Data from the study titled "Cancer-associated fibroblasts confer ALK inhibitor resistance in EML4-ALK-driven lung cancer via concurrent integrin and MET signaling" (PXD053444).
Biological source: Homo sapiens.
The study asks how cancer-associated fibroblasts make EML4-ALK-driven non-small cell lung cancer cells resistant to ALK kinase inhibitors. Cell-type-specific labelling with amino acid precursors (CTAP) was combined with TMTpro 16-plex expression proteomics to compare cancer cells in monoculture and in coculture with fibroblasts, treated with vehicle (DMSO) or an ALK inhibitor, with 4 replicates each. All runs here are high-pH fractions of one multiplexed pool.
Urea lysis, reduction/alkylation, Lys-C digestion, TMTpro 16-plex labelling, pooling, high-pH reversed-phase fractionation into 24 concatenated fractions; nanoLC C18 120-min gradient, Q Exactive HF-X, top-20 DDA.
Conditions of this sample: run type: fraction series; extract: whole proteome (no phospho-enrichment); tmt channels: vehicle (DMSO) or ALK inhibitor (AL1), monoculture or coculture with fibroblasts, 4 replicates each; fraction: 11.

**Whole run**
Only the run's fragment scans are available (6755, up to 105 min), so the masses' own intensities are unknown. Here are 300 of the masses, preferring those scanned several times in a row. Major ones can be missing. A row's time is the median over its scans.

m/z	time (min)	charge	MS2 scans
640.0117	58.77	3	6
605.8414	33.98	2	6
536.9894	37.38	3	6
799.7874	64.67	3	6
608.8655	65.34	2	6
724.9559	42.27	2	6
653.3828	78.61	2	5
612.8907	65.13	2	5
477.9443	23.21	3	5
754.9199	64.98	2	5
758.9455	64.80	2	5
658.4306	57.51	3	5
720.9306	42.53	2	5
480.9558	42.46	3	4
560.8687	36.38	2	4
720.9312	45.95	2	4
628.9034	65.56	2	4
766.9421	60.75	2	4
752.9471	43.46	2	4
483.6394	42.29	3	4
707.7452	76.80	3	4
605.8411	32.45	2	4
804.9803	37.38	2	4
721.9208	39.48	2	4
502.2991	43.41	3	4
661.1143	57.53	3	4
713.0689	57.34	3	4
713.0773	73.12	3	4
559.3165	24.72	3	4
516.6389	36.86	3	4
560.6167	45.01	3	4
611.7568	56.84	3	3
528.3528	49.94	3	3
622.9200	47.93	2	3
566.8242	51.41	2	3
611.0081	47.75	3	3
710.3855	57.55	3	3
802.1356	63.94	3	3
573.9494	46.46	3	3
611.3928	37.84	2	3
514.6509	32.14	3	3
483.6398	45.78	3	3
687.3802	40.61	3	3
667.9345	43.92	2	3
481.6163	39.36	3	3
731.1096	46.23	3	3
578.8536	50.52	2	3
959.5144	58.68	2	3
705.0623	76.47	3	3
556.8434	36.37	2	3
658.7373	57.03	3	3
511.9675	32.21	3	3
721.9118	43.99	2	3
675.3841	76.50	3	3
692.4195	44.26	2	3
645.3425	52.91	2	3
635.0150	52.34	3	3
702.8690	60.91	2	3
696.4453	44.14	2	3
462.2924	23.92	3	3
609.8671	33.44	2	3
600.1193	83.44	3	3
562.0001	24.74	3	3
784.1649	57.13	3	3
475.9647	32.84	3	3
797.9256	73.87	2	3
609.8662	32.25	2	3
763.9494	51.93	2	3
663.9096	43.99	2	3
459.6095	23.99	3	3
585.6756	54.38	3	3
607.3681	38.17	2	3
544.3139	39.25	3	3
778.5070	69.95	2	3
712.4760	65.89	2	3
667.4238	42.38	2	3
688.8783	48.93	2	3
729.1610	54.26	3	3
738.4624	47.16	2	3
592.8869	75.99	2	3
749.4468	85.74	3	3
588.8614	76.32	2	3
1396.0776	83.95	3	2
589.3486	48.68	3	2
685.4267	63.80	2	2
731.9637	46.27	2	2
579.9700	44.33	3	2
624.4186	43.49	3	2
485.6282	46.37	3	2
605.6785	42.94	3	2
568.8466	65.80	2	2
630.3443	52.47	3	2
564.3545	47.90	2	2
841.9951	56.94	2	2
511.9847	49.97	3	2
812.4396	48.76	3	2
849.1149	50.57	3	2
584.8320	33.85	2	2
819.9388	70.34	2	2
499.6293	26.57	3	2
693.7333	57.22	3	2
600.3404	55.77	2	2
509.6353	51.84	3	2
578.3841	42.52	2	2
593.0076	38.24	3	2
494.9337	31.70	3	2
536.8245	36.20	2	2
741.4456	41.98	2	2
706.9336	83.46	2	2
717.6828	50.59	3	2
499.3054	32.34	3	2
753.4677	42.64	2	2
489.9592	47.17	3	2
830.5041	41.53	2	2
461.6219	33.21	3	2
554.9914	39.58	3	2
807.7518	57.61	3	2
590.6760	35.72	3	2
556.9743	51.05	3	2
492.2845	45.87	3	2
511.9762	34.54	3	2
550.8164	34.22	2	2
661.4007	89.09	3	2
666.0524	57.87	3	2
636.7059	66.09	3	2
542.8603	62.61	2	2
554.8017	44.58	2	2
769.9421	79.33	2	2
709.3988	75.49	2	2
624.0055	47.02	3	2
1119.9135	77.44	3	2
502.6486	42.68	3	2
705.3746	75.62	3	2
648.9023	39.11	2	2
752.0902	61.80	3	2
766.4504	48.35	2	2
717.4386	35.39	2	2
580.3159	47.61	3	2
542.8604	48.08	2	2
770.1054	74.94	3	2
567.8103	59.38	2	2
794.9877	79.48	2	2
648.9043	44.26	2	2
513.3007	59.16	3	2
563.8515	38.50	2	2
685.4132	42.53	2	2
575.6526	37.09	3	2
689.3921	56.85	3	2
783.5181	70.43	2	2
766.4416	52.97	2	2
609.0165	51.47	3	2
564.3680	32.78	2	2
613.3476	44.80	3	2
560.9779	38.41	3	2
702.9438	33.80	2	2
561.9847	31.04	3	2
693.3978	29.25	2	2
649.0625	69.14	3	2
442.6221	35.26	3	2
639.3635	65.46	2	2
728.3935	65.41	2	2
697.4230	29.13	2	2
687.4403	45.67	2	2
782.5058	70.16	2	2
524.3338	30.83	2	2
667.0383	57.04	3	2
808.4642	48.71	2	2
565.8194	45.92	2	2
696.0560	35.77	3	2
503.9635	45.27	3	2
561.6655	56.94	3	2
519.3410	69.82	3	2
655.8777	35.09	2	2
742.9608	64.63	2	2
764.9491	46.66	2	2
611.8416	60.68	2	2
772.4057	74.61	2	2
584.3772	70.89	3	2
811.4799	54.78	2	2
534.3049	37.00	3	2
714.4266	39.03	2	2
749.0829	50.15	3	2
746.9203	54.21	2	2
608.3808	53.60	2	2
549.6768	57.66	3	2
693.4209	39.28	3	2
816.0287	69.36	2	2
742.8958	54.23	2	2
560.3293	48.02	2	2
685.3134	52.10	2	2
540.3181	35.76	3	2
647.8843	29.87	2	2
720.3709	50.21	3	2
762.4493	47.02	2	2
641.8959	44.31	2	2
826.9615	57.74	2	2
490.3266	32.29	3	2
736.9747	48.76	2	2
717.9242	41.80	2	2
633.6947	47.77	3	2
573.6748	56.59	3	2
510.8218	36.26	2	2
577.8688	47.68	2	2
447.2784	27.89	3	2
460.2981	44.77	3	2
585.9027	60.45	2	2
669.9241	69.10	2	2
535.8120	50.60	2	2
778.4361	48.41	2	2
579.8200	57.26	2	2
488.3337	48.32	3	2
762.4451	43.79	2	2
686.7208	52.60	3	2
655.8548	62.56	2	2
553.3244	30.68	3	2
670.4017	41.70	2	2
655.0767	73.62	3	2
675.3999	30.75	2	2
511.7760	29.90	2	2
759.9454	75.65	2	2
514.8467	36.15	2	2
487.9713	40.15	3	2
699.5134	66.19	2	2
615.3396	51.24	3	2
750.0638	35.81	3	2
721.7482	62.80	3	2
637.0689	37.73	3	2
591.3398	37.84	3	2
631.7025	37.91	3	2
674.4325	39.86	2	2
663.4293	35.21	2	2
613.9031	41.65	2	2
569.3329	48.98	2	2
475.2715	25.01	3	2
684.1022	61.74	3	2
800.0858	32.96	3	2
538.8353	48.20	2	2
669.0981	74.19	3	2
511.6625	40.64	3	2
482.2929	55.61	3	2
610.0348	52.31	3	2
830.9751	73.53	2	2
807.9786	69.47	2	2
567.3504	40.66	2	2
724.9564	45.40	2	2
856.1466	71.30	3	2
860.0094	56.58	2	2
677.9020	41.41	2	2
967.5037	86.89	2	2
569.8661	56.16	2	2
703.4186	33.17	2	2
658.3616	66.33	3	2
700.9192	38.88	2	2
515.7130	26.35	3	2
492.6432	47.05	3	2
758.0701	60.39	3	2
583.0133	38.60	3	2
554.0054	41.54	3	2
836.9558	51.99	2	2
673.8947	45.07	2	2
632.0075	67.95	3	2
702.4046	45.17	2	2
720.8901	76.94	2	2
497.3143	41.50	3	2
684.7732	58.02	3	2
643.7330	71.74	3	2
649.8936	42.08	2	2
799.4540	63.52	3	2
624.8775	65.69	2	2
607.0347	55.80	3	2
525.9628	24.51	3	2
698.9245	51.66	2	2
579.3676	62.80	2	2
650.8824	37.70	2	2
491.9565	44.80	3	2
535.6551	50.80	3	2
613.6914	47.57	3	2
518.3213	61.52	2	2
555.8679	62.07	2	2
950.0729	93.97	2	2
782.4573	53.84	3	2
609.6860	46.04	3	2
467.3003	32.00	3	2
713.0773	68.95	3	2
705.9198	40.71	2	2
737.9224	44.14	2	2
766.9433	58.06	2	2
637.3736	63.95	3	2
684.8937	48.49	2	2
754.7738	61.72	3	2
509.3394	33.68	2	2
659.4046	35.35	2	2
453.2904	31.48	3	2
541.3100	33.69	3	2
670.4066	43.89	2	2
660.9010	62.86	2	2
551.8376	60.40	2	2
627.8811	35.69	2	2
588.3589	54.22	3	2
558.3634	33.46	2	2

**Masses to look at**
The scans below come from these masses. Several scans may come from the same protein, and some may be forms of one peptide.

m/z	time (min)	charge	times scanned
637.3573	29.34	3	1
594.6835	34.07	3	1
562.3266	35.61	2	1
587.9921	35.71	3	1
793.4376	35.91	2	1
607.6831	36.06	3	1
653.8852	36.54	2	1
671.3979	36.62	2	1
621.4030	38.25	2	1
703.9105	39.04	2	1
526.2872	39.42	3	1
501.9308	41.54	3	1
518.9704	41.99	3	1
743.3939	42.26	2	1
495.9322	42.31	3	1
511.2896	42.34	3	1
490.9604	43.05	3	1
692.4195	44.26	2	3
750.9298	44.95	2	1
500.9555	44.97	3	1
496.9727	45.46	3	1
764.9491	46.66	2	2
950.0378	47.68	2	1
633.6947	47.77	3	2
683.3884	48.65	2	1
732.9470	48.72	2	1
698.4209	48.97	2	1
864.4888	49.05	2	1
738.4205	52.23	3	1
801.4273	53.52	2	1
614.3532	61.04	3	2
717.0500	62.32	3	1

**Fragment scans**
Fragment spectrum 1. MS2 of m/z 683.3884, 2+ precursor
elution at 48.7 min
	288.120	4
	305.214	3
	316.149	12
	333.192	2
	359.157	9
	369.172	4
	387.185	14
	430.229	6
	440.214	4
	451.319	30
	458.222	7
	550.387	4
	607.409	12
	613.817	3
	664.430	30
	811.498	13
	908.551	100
Assigned peaks:
- 451.319: y1 +K(tmtpro)
- 550.387: y2 +V
- 607.409: y3 +G
- 664.430: y4 +G
- 811.498: y5 +F
- 908.551: y6 +P
- 316.149: b3 +TDV
- 387.185: b4 +A
- 458.222: b5 +A
- 369.172: b4-H2O
- 440.214: b5-H2O
- 430.229: a5
- 305.214: intact tag
Possible peptides:
1. TDVAAPFGGVK(tmtpro) - 99%
Source protein: Mitochondrial 10-formyltetrahydrofolate dehydrogenase (ALDH1L2, Q3SY69)

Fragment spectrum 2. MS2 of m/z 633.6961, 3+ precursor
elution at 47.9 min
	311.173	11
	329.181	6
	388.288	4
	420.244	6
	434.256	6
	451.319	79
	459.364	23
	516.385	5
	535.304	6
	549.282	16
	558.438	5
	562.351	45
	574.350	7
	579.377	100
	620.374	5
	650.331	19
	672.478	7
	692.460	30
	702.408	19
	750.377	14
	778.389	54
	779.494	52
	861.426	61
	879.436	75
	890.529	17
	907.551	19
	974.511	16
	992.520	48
Assigned peaks:
- 451.319: y1 +K(tmtpro)
- 579.377: y2 +Q
- 692.460: y3 +L
- 779.494: y4 +S
- 907.551: y5 +Q
- 434.256: b1 +(tmtpro)-E
- 549.282: b2 +D
- 650.331: b3 +T
- 778.389: b4 +Q
- 879.436: b5 +T
- 992.520: b6 +L
- 562.351: y2-NH3
- 890.529: y5-NH3
- 861.426: b5-H2O
- 974.511: b6-H2O
- 311.173: int(LQS-H2O)
- 329.181: int(LQS)
Possible peptides:
1. (tmtpro)-EDTQTLQSLQK(tmtpro) - 99%
Source protein: Nestin (NES, P48681)

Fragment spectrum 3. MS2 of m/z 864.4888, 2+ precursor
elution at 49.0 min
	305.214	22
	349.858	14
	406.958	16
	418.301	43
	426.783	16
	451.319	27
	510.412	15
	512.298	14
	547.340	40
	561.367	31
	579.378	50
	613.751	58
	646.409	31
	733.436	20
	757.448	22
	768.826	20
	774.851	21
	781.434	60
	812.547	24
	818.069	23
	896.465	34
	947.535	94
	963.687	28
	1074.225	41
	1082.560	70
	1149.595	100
Assigned peaks:
- 451.319: y1 +K(tmtpro)
- 579.378: y2 +Q
- 781.434: y4 +SD
- 896.465: y5 +D
- 1082.560: y7 +SV
- 418.301: b1 +(tmtpro)-L
- 547.340: b2 +E
- 646.409: b3 +V
- 733.436: b4 +S
- 947.535: b6 +VD
- 1149.595: b8 +SD
- 561.367: y2-H2O
- 305.214: intact tag
Possible peptides:
1. (tmtpro)-LEVSVDSDQK(tmtpro) - 99%
Source protein: Integrin alpha-V (ITGAV, P06756)

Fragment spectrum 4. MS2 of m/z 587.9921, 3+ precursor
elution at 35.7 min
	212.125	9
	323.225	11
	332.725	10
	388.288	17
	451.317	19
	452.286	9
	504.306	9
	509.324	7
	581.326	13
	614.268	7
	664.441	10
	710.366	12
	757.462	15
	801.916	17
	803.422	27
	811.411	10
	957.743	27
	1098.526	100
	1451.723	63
Assigned peaks:
- 451.317: y1 +K(tmtpro)
- 664.441: y3 +GR
- 332.725: y3++
- 452.286: b1 +(tmtpro)-F
- 581.326: b2 +E
- 710.366: b3 +E
- 811.411: b4 +T
- 1098.526: b7 +TAD
Possible peptides:
1. (tmtpro)-FEETTADGRK(tmtpro) - 99%
Source protein: Fatty acid-binding protein 5 (FABP5, Q01469)

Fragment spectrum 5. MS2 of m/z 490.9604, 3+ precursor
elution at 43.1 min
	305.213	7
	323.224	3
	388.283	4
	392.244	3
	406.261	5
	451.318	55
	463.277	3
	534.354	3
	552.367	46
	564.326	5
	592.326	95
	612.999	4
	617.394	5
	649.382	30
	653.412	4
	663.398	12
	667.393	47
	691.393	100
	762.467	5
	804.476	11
Assigned peaks:
- 451.318: y1 +K(tmtpro)
- 552.367: y2 +T
- 667.393: y3 +D
- 406.261: b1 +(tmtpro)-T
- 463.277: b2 +G
- 592.326: b3 +E
- 691.393: b4 +V
- 804.476: b5 +L
- 534.354: y2-H2O
- 649.382: y3-H2O
- 762.467: y4-H2O
- 564.326: a3
- 663.398: a4
- 305.213: intact tag
Possible peptides:
1. (tmtpro)-TGEVLDTK(tmtpro) - 99%
Source protein: Protein FAM3C (FAM3C, Q92520)

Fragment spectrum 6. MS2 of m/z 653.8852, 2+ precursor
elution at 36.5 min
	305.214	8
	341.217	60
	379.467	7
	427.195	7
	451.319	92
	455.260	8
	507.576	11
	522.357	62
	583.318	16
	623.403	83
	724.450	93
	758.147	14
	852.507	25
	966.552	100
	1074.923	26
Assigned peaks:
- 451.319: y1 +K(tmtpro)
- 522.357: y2 +A
- 623.403: y3 +T
- 724.450: y4 +T
- 852.507: y5 +Q
- 966.552: y6 +N
- 341.217: b3 +NLI
- 455.260: b4 +N
- 583.318: b5 +Q
- 305.214: intact tag
Possible peptides:
1. NLINQTTAK(tmtpro) - 99%
Source protein: Brefeldin A-inhibited guanine nucleotide-exchange protein 1 (ARFGEF1, Q9Y6D6) (or a close relative)

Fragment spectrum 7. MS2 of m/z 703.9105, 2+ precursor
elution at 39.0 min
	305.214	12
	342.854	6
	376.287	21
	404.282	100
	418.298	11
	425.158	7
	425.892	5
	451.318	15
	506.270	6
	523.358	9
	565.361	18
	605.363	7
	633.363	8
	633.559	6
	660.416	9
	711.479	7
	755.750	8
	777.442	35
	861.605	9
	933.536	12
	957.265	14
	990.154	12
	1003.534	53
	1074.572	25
Assigned peaks:
- 451.318: y1 +K(tmtpro)
- 565.361: y2 +N
- 777.442: y4 +PD
- 1003.534: y6 +PE
- 404.282: b1 +(tmtpro)-V
- 376.287: a1
- 305.214: intact tag
Possible peptides:
1. (tmtpro)-VPEPDNK(tmtpro) - 95%
Source protein: DNA topoisomerase 1 (TOP1, P11387)

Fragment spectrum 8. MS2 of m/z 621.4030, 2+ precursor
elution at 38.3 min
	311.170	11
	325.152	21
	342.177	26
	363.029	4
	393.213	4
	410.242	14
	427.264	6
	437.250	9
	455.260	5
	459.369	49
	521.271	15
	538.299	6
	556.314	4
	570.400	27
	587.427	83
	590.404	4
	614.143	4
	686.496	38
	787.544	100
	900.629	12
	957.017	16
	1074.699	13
Assigned peaks: -
Possible peptides: no peptide assigned

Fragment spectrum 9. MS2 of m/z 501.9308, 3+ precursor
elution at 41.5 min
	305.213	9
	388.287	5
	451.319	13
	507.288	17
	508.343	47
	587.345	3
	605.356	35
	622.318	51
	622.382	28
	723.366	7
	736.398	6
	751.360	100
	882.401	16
Assigned peaks:
- 451.319: y1 +K(tmtpro)
- 508.343: y2 +G
- 622.382: y3 +N
- 507.288: b2 +(tmtpro)-AM
- 622.318: b3 +D
- 751.360: b4 +E
- 882.401: b5 +M
- 605.356: y3-NH3
- 736.398: y4-NH3
- 723.366: a4
- 305.213: intact tag
Possible peptides:
1. (tmtpro)-AMDEMNGK(tmtpro) - 99%
Source protein: Heterogeneous nuclear ribonucleoprotein R (HNRNPR, O43390)

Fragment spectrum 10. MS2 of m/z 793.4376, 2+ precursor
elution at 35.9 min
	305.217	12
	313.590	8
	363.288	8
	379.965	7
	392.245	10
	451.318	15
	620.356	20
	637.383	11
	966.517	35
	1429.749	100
Assigned peaks:
- 451.318: y1 +K(tmtpro)
- 637.383: y3 +GE
- 966.517: y7
- 392.245: b1 +(tmtpro)-S
- 620.356: b3 +LD
- 305.217: intact tag
Possible peptides:
1. (tmtpro)-SLDSNGAGEK(tmtpro) - 90%
Source protein: Bcl-2-like protein 13 (BCL2L13, Q9BXK5)

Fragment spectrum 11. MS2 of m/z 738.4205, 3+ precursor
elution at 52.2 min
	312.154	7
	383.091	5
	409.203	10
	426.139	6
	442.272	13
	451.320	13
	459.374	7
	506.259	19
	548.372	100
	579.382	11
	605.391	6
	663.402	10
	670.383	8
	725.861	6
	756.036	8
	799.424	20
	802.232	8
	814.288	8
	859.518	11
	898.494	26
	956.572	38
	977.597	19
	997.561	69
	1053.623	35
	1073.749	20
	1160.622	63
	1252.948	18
Assigned peaks:
- 451.320: y1 +K(tmtpro)
- 548.372: y2 +P
- 663.402: y3 +D
- 859.518: y5 +PV
- 956.572: y6 +P
- 1053.623: y7 +P
- 442.272: b1 +(tmtpro)-H
- 670.383: b3 +ID
- 799.424: b4 +E
- 898.494: b5 +V
- 997.561: b6 +V
- 1160.622: b7 +Y
- 312.154: int(PVD)
- 506.259: int(PPPVD)
Possible peptides:
1. (tmtpro)-HIDEVVYPPPVDPK(tmtpro) - 99%
Source protein: Fatty acyl-CoA reductase 1 (FAR1, Q8WVX9)

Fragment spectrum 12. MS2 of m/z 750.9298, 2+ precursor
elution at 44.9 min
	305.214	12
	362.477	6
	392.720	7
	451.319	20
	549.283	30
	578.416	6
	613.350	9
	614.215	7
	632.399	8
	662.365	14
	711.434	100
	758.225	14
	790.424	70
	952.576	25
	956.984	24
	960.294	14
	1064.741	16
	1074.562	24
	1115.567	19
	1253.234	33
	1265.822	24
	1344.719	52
Assigned peaks:
- 451.319: y1 +K(tmtpro)
- 711.434: y3 +PY
- 952.576: y5 +LQ
- 549.283: b2 +(tmtpro)-ED
- 662.365: b3 +L
- 790.424: b4 +Q
- 305.214: intact tag
Possible peptides:
1. (tmtpro)-EDLQPYK(tmtpro) - 90%
Source protein: DnaJ homolog subfamily C member 13 (DNAJC13, O75165)

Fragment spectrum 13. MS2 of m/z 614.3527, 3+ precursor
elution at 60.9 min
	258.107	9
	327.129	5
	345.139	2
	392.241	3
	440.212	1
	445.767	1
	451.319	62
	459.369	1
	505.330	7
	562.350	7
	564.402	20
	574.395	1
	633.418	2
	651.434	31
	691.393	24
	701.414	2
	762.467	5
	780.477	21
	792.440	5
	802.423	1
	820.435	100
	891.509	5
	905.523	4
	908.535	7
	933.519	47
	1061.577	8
Assigned peaks:
- 451.319: y1 +K(tmtpro)
- 564.402: y2 +L
- 651.434: y3 +S
- 780.477: y4 +E
- 908.535: y5 +Q
- 505.330: b2 +(tmtpro)-SL
- 562.350: b3 +G
- 691.393: b4 +E
- 820.435: b5 +E
- 933.519: b6 +I
- 1061.577: b7 +Q
- 633.418: y3-H2O
- 762.467: y4-H2O
- 891.509: y5-NH3
- 445.767: y5-H2O++
- 802.423: b5-H2O
- 792.440: a5
- 905.523: a6
- 258.107: int(QE)
- 327.129: int(QES-H2O)
- 345.139: int(QES)
Possible peptides:
1. (tmtpro)-SLGEEIQESLK(tmtpro) - 99%
Source protein: Nestin (NES, P48681)

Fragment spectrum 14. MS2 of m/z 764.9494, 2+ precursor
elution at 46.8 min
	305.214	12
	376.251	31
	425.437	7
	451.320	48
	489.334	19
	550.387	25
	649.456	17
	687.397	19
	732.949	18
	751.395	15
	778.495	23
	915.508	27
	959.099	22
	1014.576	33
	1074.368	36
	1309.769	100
Assigned peaks:
- 451.320: y1 +K(tmtpro)
- 550.387: y2 +V
- 649.456: y3 +V
- 778.495: y4 +E
- 376.251: b1 +(tmtpro)-A
- 489.334: b2 +L
- 751.395: b4 +M(ox)D
- 687.397: b4-CH4SO
- 915.508: b6-CH4SO
- 1014.576: b7-CH4SO
- 732.949: parent-CH4SO++
- 305.214: intact tag
Possible peptides:
1. (tmtpro)-ALM(ox)DEVVK(tmtpro) - 99%
Source protein: Phosphoglycerate kinase 1 (PGK1, P00558)

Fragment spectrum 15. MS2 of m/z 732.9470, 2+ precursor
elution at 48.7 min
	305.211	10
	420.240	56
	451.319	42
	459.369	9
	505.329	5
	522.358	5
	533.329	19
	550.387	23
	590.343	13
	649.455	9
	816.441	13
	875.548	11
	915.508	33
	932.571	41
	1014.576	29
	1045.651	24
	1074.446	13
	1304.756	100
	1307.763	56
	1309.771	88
Assigned peaks:
- 451.319: y1 +K(tmtpro)
- 550.387: y2 +V
- 649.455: y3 +V
- 875.548: y5 +PE
- 932.571: y6 +G
- 1045.651: y7 +I
- 420.240: b1 +(tmtpro)-D
- 533.329: b2 +I
- 590.343: b3 +G
- 816.441: b5 +PE
- 915.508: b6 +V
- 1014.576: b7 +V
- 505.329: a2
- 305.211: intact tag
Possible peptides:
1. (tmtpro)-DIGPEVVK(tmtpro) - 99%
Source protein: Peroxisomal multifunctional enzyme type 2 (HSD17B4, P51659)

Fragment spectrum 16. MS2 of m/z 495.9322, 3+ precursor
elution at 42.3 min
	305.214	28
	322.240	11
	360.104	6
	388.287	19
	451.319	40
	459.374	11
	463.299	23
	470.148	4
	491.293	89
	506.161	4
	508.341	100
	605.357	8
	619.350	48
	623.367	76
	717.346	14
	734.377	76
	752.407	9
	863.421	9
Assigned peaks:
- 451.319: y1 +K(tmtpro)
- 508.341: y2 +G
- 623.367: y3 +D
- 752.407: y4 +E
- 491.293: b1 +(tmtpro)-W
- 619.350: b2 +Q
- 734.377: b3 +D
- 863.421: b4 +E
- 605.357: y3-H2O
- 717.346: b3-NH3
- 463.299: a1
- 360.104: int(DED)
- 305.214: intact tag
Possible peptides:
1. (tmtpro)-WQDEDGK(tmtpro) - 99%
Source protein: Large ribosomal subunit protein uL3 (RPL3, P39023)

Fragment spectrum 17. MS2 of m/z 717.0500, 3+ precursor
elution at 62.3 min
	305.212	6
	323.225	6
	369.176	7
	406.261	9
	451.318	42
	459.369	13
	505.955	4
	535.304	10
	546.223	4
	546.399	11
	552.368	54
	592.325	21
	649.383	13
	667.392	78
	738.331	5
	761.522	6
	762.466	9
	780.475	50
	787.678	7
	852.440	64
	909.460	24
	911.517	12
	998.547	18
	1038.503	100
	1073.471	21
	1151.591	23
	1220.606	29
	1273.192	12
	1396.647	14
Assigned peaks:
- 451.318: y1 +K(tmtpro)
- 552.368: y2 +T
- 667.392: y3 +D
- 780.475: y4 +L
- 911.517: y5 +M
- 998.547: y6 +S
- 406.261: b1 +(tmtpro)-T
- 535.304: b2 +E
- 592.325: b3 +G
- 852.440: b5 +PY
- 909.460: b6 +G
- 1038.503: b7 +E
- 1151.591: b8 +I
- 649.383: y3-H2O
- 762.466: y4-H2O
- 1220.606: b9-H2O
- 305.212: intact tag
Possible peptides:
1. (tmtpro)-TEGPYGEISMLDTK(tmtpro) - 99%
Source protein: Supervillin (SVIL, O95425)

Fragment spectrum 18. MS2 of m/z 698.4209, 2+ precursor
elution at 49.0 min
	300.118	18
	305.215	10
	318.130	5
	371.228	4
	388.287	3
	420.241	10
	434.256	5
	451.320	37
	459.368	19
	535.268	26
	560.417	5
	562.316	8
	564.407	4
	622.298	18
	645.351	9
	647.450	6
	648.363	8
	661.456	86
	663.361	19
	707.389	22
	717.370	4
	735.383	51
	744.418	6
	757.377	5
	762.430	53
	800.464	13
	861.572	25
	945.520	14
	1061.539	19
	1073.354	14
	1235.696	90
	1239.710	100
Assigned peaks:
- 451.320: y1 +K(tmtpro)
- 564.407: y2 +I
- 661.456: y3 +P
- 861.572: y5 +SL
- 420.241: b1 +(tmtpro)-D
- 535.268: b2 +D
- 622.298: b3 +S
- 735.383: b4 +L
- 945.520: b6 +PI
- 717.370: b4-H2O
- 707.389: a4
- 305.215: intact tag
Possible peptides:
1. (tmtpro)-DDSLPIK(tmtpro) - 99%
Source protein: CD2-associated protein (CD2AP, Q9Y5K6)

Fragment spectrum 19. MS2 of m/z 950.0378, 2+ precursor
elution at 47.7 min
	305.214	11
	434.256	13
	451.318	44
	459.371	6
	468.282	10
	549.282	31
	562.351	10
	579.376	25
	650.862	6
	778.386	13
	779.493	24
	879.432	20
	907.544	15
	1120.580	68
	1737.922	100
Same neutral mass as scan 2, at another charge and at about the same time. The peaks in common include scan 2's b1, b2, b4, b5, y1, y2, y4 and y5.
Assigned peaks:
- 451.318: y1 +K(tmtpro)
- 579.376: y2 +Q
- 779.493: y4 +SL
- 907.544: y5 +Q
- 434.256: b1 +(tmtpro)-E
- 549.282: b2 +D
- 778.386: b4 +TQ
- 879.432: b5 +T
- 1120.580: b7 +LQ
- 562.351: y2-NH3
- 305.214: intact tag
Possible peptides:
1. (tmtpro)-EDTQTLQSLQK(tmtpro) - 99%
Source protein: Nestin (NES, P48681)

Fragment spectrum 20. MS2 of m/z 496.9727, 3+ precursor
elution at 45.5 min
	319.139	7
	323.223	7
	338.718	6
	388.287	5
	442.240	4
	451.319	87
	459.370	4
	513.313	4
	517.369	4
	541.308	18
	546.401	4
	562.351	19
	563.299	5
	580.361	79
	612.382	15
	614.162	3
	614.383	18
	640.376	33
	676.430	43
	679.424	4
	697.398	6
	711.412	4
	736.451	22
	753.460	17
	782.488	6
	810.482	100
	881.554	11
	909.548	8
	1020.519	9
Assigned peaks:
- 451.319: y1 +K(tmtpro)
- 580.361: y2 +E
- 679.424: y3 +V
- 736.451: y4 +G
- 442.240: b4
- 541.308: b5 +V
- 640.376: b6 +V
- 753.460: b7 +L
- 810.482: b8 +G
- 909.548: b9 +V
- 562.351: y2-H2O
- 513.313: a5
- 612.382: a6
- 782.488: a8
- 881.554: a9
Possible peptides:
1. GRDIVVLGVEK(tmtpro) - 99%
Source protein: Proteasome subunit alpha type-7 (PSMA7, O14818)

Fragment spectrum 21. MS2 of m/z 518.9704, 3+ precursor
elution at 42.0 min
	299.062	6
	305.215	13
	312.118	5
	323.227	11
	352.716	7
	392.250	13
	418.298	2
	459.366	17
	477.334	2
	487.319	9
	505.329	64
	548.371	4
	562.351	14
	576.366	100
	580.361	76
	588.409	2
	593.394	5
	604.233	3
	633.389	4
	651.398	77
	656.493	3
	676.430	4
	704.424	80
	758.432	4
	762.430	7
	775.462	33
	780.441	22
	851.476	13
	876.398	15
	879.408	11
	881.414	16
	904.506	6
Assigned peaks:
- 580.361: y2 +EK(tmtpro)
- 651.398: y3 +A
- 780.441: y4 +E
- 851.476: y5 +A
- 392.250: b1 +(tmtpro)-S
- 505.329: b2 +L
- 576.366: b3 +A
- 704.424: b4 +Q
- 775.462: b5 +A
- 904.506: b6 +E
- 562.351: y2-H2O
- 633.389: y3-H2O
- 762.430: y4-H2O
- 487.319: b2-H2O
- 758.432: b5-NH3
- 477.334: a2
- 548.371: a3
- 676.430: a4
- 305.215: intact tag
Possible peptides:
1. (tmtpro)-SLAQAEAEK(tmtpro) - 99%
Source protein: Plectin (PLEC, Q15149)

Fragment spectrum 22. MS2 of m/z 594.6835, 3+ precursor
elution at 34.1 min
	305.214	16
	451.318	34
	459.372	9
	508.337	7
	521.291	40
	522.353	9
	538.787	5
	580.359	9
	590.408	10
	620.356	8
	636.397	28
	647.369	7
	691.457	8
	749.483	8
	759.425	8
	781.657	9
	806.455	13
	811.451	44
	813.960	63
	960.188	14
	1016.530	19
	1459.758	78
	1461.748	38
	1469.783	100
Assigned peaks:
- 451.318: y1 +K(tmtpro)
- 522.353: y2 +A
- 636.397: y3 +N
- 749.483: y4 +I
- 521.291: b2 +(tmtpro)-SE
- 620.356: b3 +V
- 759.425: b4-NH3
- 1016.530: b6-NH3
- 305.214: intact tag
Possible peptides:
1. (tmtpro)-SEVREQINAK(tmtpro) - 99%
Source protein: RuvB-like 2 (RUVBL2, Q9Y230)

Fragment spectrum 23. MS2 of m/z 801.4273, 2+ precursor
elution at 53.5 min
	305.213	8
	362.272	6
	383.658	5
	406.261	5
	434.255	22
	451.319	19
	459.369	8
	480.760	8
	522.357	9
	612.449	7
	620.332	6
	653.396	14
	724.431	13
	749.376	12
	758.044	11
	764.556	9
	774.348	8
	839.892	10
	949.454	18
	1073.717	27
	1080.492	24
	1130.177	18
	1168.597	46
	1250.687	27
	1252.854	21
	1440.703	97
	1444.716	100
Assigned peaks:
- 451.319: y1 +K(tmtpro)
- 522.357: y2 +A
- 653.396: y3 +M
- 724.431: y4 +A
- 1168.597: y7 +WEE
- 434.255: b1 +(tmtpro)-E
- 620.332: b2 +W
- 749.376: b3 +E
- 949.454: b5 +EA
- 1080.492: b6 +M
- 406.261: a1
- 305.213: intact tag
Possible peptides:
1. (tmtpro)-EWEEAMAK(tmtpro) - 99%
Source protein: LIM domain only protein 7 (LMO7, Q8WWI1)

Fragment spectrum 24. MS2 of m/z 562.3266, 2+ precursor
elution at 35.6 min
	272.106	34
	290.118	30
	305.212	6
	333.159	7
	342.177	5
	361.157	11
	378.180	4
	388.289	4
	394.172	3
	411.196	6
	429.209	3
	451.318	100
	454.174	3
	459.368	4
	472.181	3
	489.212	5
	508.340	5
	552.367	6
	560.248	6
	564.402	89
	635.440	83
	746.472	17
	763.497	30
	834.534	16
Assigned peaks:
- 451.318: y1 +K(tmtpro)
- 564.402: y2 +L
- 635.440: y3 +A
- 763.497: y4 +Q
- 834.534: y5 +A
- 290.118: b3 +MSA
- 361.157: b4 +A
- 489.212: b5 +Q
- 560.248: b6 +A
- 746.472: y4-NH3
- 272.106: b3-H2O
- 472.181: b5-NH3
- 333.159: a4
- 342.177: int(AAQA)
- 305.212: intact tag
Possible peptides:
1. MSAAQALK(tmtpro) - 99%
Source protein: Plectin (PLEC, Q15149)

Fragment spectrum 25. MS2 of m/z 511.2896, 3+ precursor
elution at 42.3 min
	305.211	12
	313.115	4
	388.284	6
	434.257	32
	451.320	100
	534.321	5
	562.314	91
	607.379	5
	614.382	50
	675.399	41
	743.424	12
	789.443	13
Assigned peaks:
- 451.320: y1 +K(tmtpro)
- 614.382: y2 +Y
- 743.424: y3 +E
- 434.257: b1 +(tmtpro)-E
- 562.314: b2 +Q
- 675.399: b3 +L
- 789.443: b4 +N
- 534.321: a2
Possible peptides:
1. (tmtpro)-EQLNEYK(tmtpro) - 99%
Source protein: Plectin (PLEC, Q15149)

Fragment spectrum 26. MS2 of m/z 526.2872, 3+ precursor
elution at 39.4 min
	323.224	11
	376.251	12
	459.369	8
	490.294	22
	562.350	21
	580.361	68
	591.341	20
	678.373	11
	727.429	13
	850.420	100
Assigned peaks:
- 580.361: y2 +EK(tmtpro)
- 727.429: y3 +F
- 376.251: b1 +(tmtpro)-A
- 490.294: b2 +N
- 591.341: b3 +T
- 678.373: b4 +S
- 850.420: b6 +GD
- 562.350: y2-H2O
Possible peptides:
1. (tmtpro)-ANTSGDFEK(tmtpro) - 99%
Source protein: E3 SUMO-protein ligase RanBP2 (RANBP2, P49792) (or a close relative)

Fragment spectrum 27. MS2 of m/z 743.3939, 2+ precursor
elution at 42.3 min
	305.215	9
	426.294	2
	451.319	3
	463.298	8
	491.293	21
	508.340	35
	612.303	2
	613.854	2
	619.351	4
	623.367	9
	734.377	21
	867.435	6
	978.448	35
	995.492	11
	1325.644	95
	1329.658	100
The same neutral mass as scan 16, in a different charge state and at about the same time. The peaks in common include scan 16's b1, b2, b3, y1, y2 and y3.
Assigned peaks:
- 451.319: y1 +K(tmtpro)
- 508.340: y2 +G
- 623.367: y3 +D
- 867.435: y5 +DE
- 995.492: y6 +Q
- 491.293: b1 +(tmtpro)-W
- 619.351: b2 +Q
- 734.377: b3 +D
- 978.448: b5 +ED
- 463.298: a1
- 305.215: intact tag
Possible peptides:
1. (tmtpro)-WQDEDGK(tmtpro) - 99%
Source protein: Large ribosomal subunit protein uL3 (RPL3, P39023)

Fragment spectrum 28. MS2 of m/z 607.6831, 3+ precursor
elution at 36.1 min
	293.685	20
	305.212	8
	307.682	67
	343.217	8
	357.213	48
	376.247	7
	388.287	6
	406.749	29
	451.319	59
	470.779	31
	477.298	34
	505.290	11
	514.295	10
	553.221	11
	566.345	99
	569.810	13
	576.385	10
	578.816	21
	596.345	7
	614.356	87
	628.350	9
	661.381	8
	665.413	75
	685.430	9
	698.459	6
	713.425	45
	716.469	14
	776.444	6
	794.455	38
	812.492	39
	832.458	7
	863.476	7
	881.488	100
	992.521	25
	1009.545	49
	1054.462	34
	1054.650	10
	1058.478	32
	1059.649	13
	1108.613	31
Assigned peaks:
- 451.319: y1 +K(tmtpro)
- 566.345: y2 +D
- 665.413: y3 +V
- 794.455: y4 +E
- 881.488: y5 +S
- 1009.545: y6 +Q
- 1108.613: y7 +V
- 376.247: b1 +(tmtpro)-A
- 477.298: b2 +T
- 614.356: b3 +H
- 307.682: b3++
- 713.425: b4 +V
- 357.213: b4++
- 812.492: b5 +V
- 406.749: b5++
- 470.779: b6++ +Q
- 514.295: b7++ +S
- 578.816: b8++ +E
- 628.350: b9++ +V
- 776.444: y4-H2O
- 863.476: y5-H2O
- 992.521: y6-NH3
- 596.345: b3-H2O
- 505.290: b7-H2O++
- 569.810: b8-H2O++
- 685.430: a4
- 305.212: intact tag
Possible peptides:
1. (tmtpro)-ATHVVQSEVDK(tmtpro) - 99%
Source protein: ELMO domain-containing protein 2 (ELMOD2, Q8IZ81)

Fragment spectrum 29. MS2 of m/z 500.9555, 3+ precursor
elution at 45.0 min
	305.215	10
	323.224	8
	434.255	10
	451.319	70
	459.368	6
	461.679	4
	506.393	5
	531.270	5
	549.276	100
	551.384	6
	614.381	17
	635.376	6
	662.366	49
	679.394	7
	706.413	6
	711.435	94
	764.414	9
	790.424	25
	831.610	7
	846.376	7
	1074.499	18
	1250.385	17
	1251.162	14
Same neutral mass as scan 12, in a different charge state and at about the same time. Recurring here: that scan's b3, b4, y1 and y3.
Assigned peaks:
- 451.319: y1 +K(tmtpro)
- 614.381: y2 +Y
- 711.435: y3 +P
- 434.255: b1 +(tmtpro)-E
- 662.366: b3 +DL
- 790.424: b4 +Q
- 531.270: b2-H2O
- 305.215: intact tag
Possible peptides:
1. (tmtpro)-EDLQPYK(tmtpro) - 99%
Source protein: DnaJ homolog subfamily C member 13 (DNAJC13, O75165)

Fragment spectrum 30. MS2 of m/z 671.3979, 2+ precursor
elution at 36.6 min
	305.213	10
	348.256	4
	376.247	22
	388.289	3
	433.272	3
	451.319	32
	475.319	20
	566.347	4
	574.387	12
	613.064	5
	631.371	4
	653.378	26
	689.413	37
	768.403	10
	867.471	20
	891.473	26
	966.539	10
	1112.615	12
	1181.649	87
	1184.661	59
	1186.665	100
Assigned peaks:
- 451.319: y1 +K(tmtpro)
- 566.347: y2 +D
- 653.378: y3 +S
- 768.403: y4 +D
- 867.471: y5 +V
- 966.539: y6 +V
- 376.247: b1 +(tmtpro)-A
- 475.319: b2 +V
- 574.387: b3 +V
- 689.413: b4 +D
- 891.473: b6 +SD
- 348.256: a1
- 305.213: intact tag
Possible peptides:
1. (tmtpro)-AVVDSDK(tmtpro) - 99%
Source protein: Probable ATP-dependent RNA helicase DDX46 (DDX46, Q7L014)

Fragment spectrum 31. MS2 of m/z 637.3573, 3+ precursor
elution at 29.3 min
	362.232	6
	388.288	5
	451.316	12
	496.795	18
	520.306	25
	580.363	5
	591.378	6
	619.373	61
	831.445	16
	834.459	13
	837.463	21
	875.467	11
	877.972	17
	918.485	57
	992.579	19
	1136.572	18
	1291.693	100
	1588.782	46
Assigned peaks:
- 451.316: y1 +K(tmtpro)
- 580.363: y2 +E
- 992.579: y6
- 496.795: y6++
- 1291.693: y9 +PSD
- 362.232: b1 +(tmtpro)-G
- 520.306: b3 +SA
- 619.373: b4 +V
- 918.485: b7 +PSD
- 591.378: a4
Possible peptides:
1. (tmtpro)-GSAVPSDGQAREK(tmtpro) - 99%
Source protein: Single-stranded DNA-binding protein 3 (SSBP3, Q9BWW4)

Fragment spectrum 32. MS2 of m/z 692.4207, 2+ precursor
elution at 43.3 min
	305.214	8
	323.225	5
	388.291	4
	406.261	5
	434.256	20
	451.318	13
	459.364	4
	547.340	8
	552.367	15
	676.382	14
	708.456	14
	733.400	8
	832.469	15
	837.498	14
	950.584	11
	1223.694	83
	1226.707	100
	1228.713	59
Assigned peaks:
- 451.318: y1 +K(tmtpro)
- 552.367: y2 +T
- 708.456: y4 +GV
- 837.498: y5 +E
- 950.584: y6 +I
- 434.256: b1 +(tmtpro)-E
- 547.340: b2 +I
- 676.382: b3 +E
- 733.400: b4 +G
- 832.469: b5 +V
- 406.261: a1
- 305.214: intact tag
Possible peptides:
1. (tmtpro)-EIEGVTK(tmtpro) - 99%
Source protein: Exocyst complex component 4 (EXOC4, Q96A65)

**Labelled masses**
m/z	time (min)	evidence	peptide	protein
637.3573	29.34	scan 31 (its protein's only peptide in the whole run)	(tmtpro)-GSAVPSDGQAREK(tmtpro)	SSBP3 (rests on one peptide)
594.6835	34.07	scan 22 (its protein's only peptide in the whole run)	(tmtpro)-SEVREQINAK(tmtpro)	RUVBL2 (rests on one peptide)
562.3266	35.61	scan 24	MSAAQALK(tmtpro)	PLEC
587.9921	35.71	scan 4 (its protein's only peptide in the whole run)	(tmtpro)-FEETTADGRK(tmtpro)	FABP5 (rests on one peptide)
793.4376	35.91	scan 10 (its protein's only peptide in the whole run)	(tmtpro)-SLDSNGAGEK(tmtpro)	BCL2L13 (rests on one peptide)
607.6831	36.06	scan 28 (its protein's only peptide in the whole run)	(tmtpro)-ATHVVQSEVDK(tmtpro)	ELMOD2 (rests on one peptide)
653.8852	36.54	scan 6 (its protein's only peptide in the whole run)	NLINQTTAK(tmtpro)	ARFGEF1 (or a close relative) (rests on one peptide)
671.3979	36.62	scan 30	(tmtpro)-AVVDSDK(tmtpro)	DDX46
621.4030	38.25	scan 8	not assigned	-
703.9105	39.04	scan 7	(tmtpro)-VPEPDNK(tmtpro)	TOP1
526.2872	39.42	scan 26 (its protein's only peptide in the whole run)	(tmtpro)-ANTSGDFEK(tmtpro)	RANBP2 (or a close relative) (rests on one peptide)
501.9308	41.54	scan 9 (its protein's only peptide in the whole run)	(tmtpro)-AMDEMNGK(tmtpro)	HNRNPR (rests on one peptide)
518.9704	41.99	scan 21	(tmtpro)-SLAQAEAEK(tmtpro)	PLEC
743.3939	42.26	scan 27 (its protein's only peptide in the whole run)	(tmtpro)-WQDEDGK(tmtpro)	RPL3 (rests on one peptide)
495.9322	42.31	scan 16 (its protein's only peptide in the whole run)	(tmtpro)-WQDEDGK(tmtpro)	RPL3 (rests on one peptide)
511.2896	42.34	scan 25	(tmtpro)-EQLNEYK(tmtpro)	PLEC
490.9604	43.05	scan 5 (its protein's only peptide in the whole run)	(tmtpro)-TGEVLDTK(tmtpro)	FAM3C (rests on one peptide)
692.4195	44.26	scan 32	(tmtpro)-EIEGVTK(tmtpro)	EXOC4
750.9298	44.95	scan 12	(tmtpro)-EDLQPYK(tmtpro)	DNAJC13
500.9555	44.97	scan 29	(tmtpro)-EDLQPYK(tmtpro)	DNAJC13
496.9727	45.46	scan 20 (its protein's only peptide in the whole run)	GRDIVVLGVEK(tmtpro)	PSMA7 (rests on one peptide)
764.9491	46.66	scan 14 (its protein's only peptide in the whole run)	(tmtpro)-ALM(ox)DEVVK(tmtpro)	PGK1 (rests on one peptide)
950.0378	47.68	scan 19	(tmtpro)-EDTQTLQSLQK(tmtpro)	NES
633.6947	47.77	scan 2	(tmtpro)-EDTQTLQSLQK(tmtpro)	NES
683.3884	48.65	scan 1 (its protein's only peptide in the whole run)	TDVAAPFGGVK(tmtpro)	ALDH1L2 (rests on one peptide)
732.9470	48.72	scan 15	(tmtpro)-DIGPEVVK(tmtpro)	HSD17B4
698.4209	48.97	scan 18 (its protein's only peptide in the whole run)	(tmtpro)-DDSLPIK(tmtpro)	CD2AP (rests on one peptide)
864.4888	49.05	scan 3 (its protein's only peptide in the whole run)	(tmtpro)-LEVSVDSDQK(tmtpro)	ITGAV (rests on one peptide)
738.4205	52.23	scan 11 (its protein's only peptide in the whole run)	(tmtpro)-HIDEVVYPPPVDPK(tmtpro)	FAR1 (rests on one peptide)
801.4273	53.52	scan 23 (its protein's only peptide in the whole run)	(tmtpro)-EWEEAMAK(tmtpro)	LMO7 (rests on one peptide)
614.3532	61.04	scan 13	(tmtpro)-SLGEEIQESLK(tmtpro)	NES
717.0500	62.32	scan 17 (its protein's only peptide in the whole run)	(tmtpro)-TEGPYGEISMLDTK(tmtpro)	SVIL (rests on one peptide)

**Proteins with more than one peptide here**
- Scans 2, 13 and 19: 2 peptides of Nestin (NES, P48681). These scans cover residues 548-558 and 620-630 of its 1621 residues.
- Scans 21, 24 and 25: 3 peptides of Plectin (PLEC, Q15149). These scans cover residues 909-915, 1793-1801 and 4505-4512 of its 4684 residues.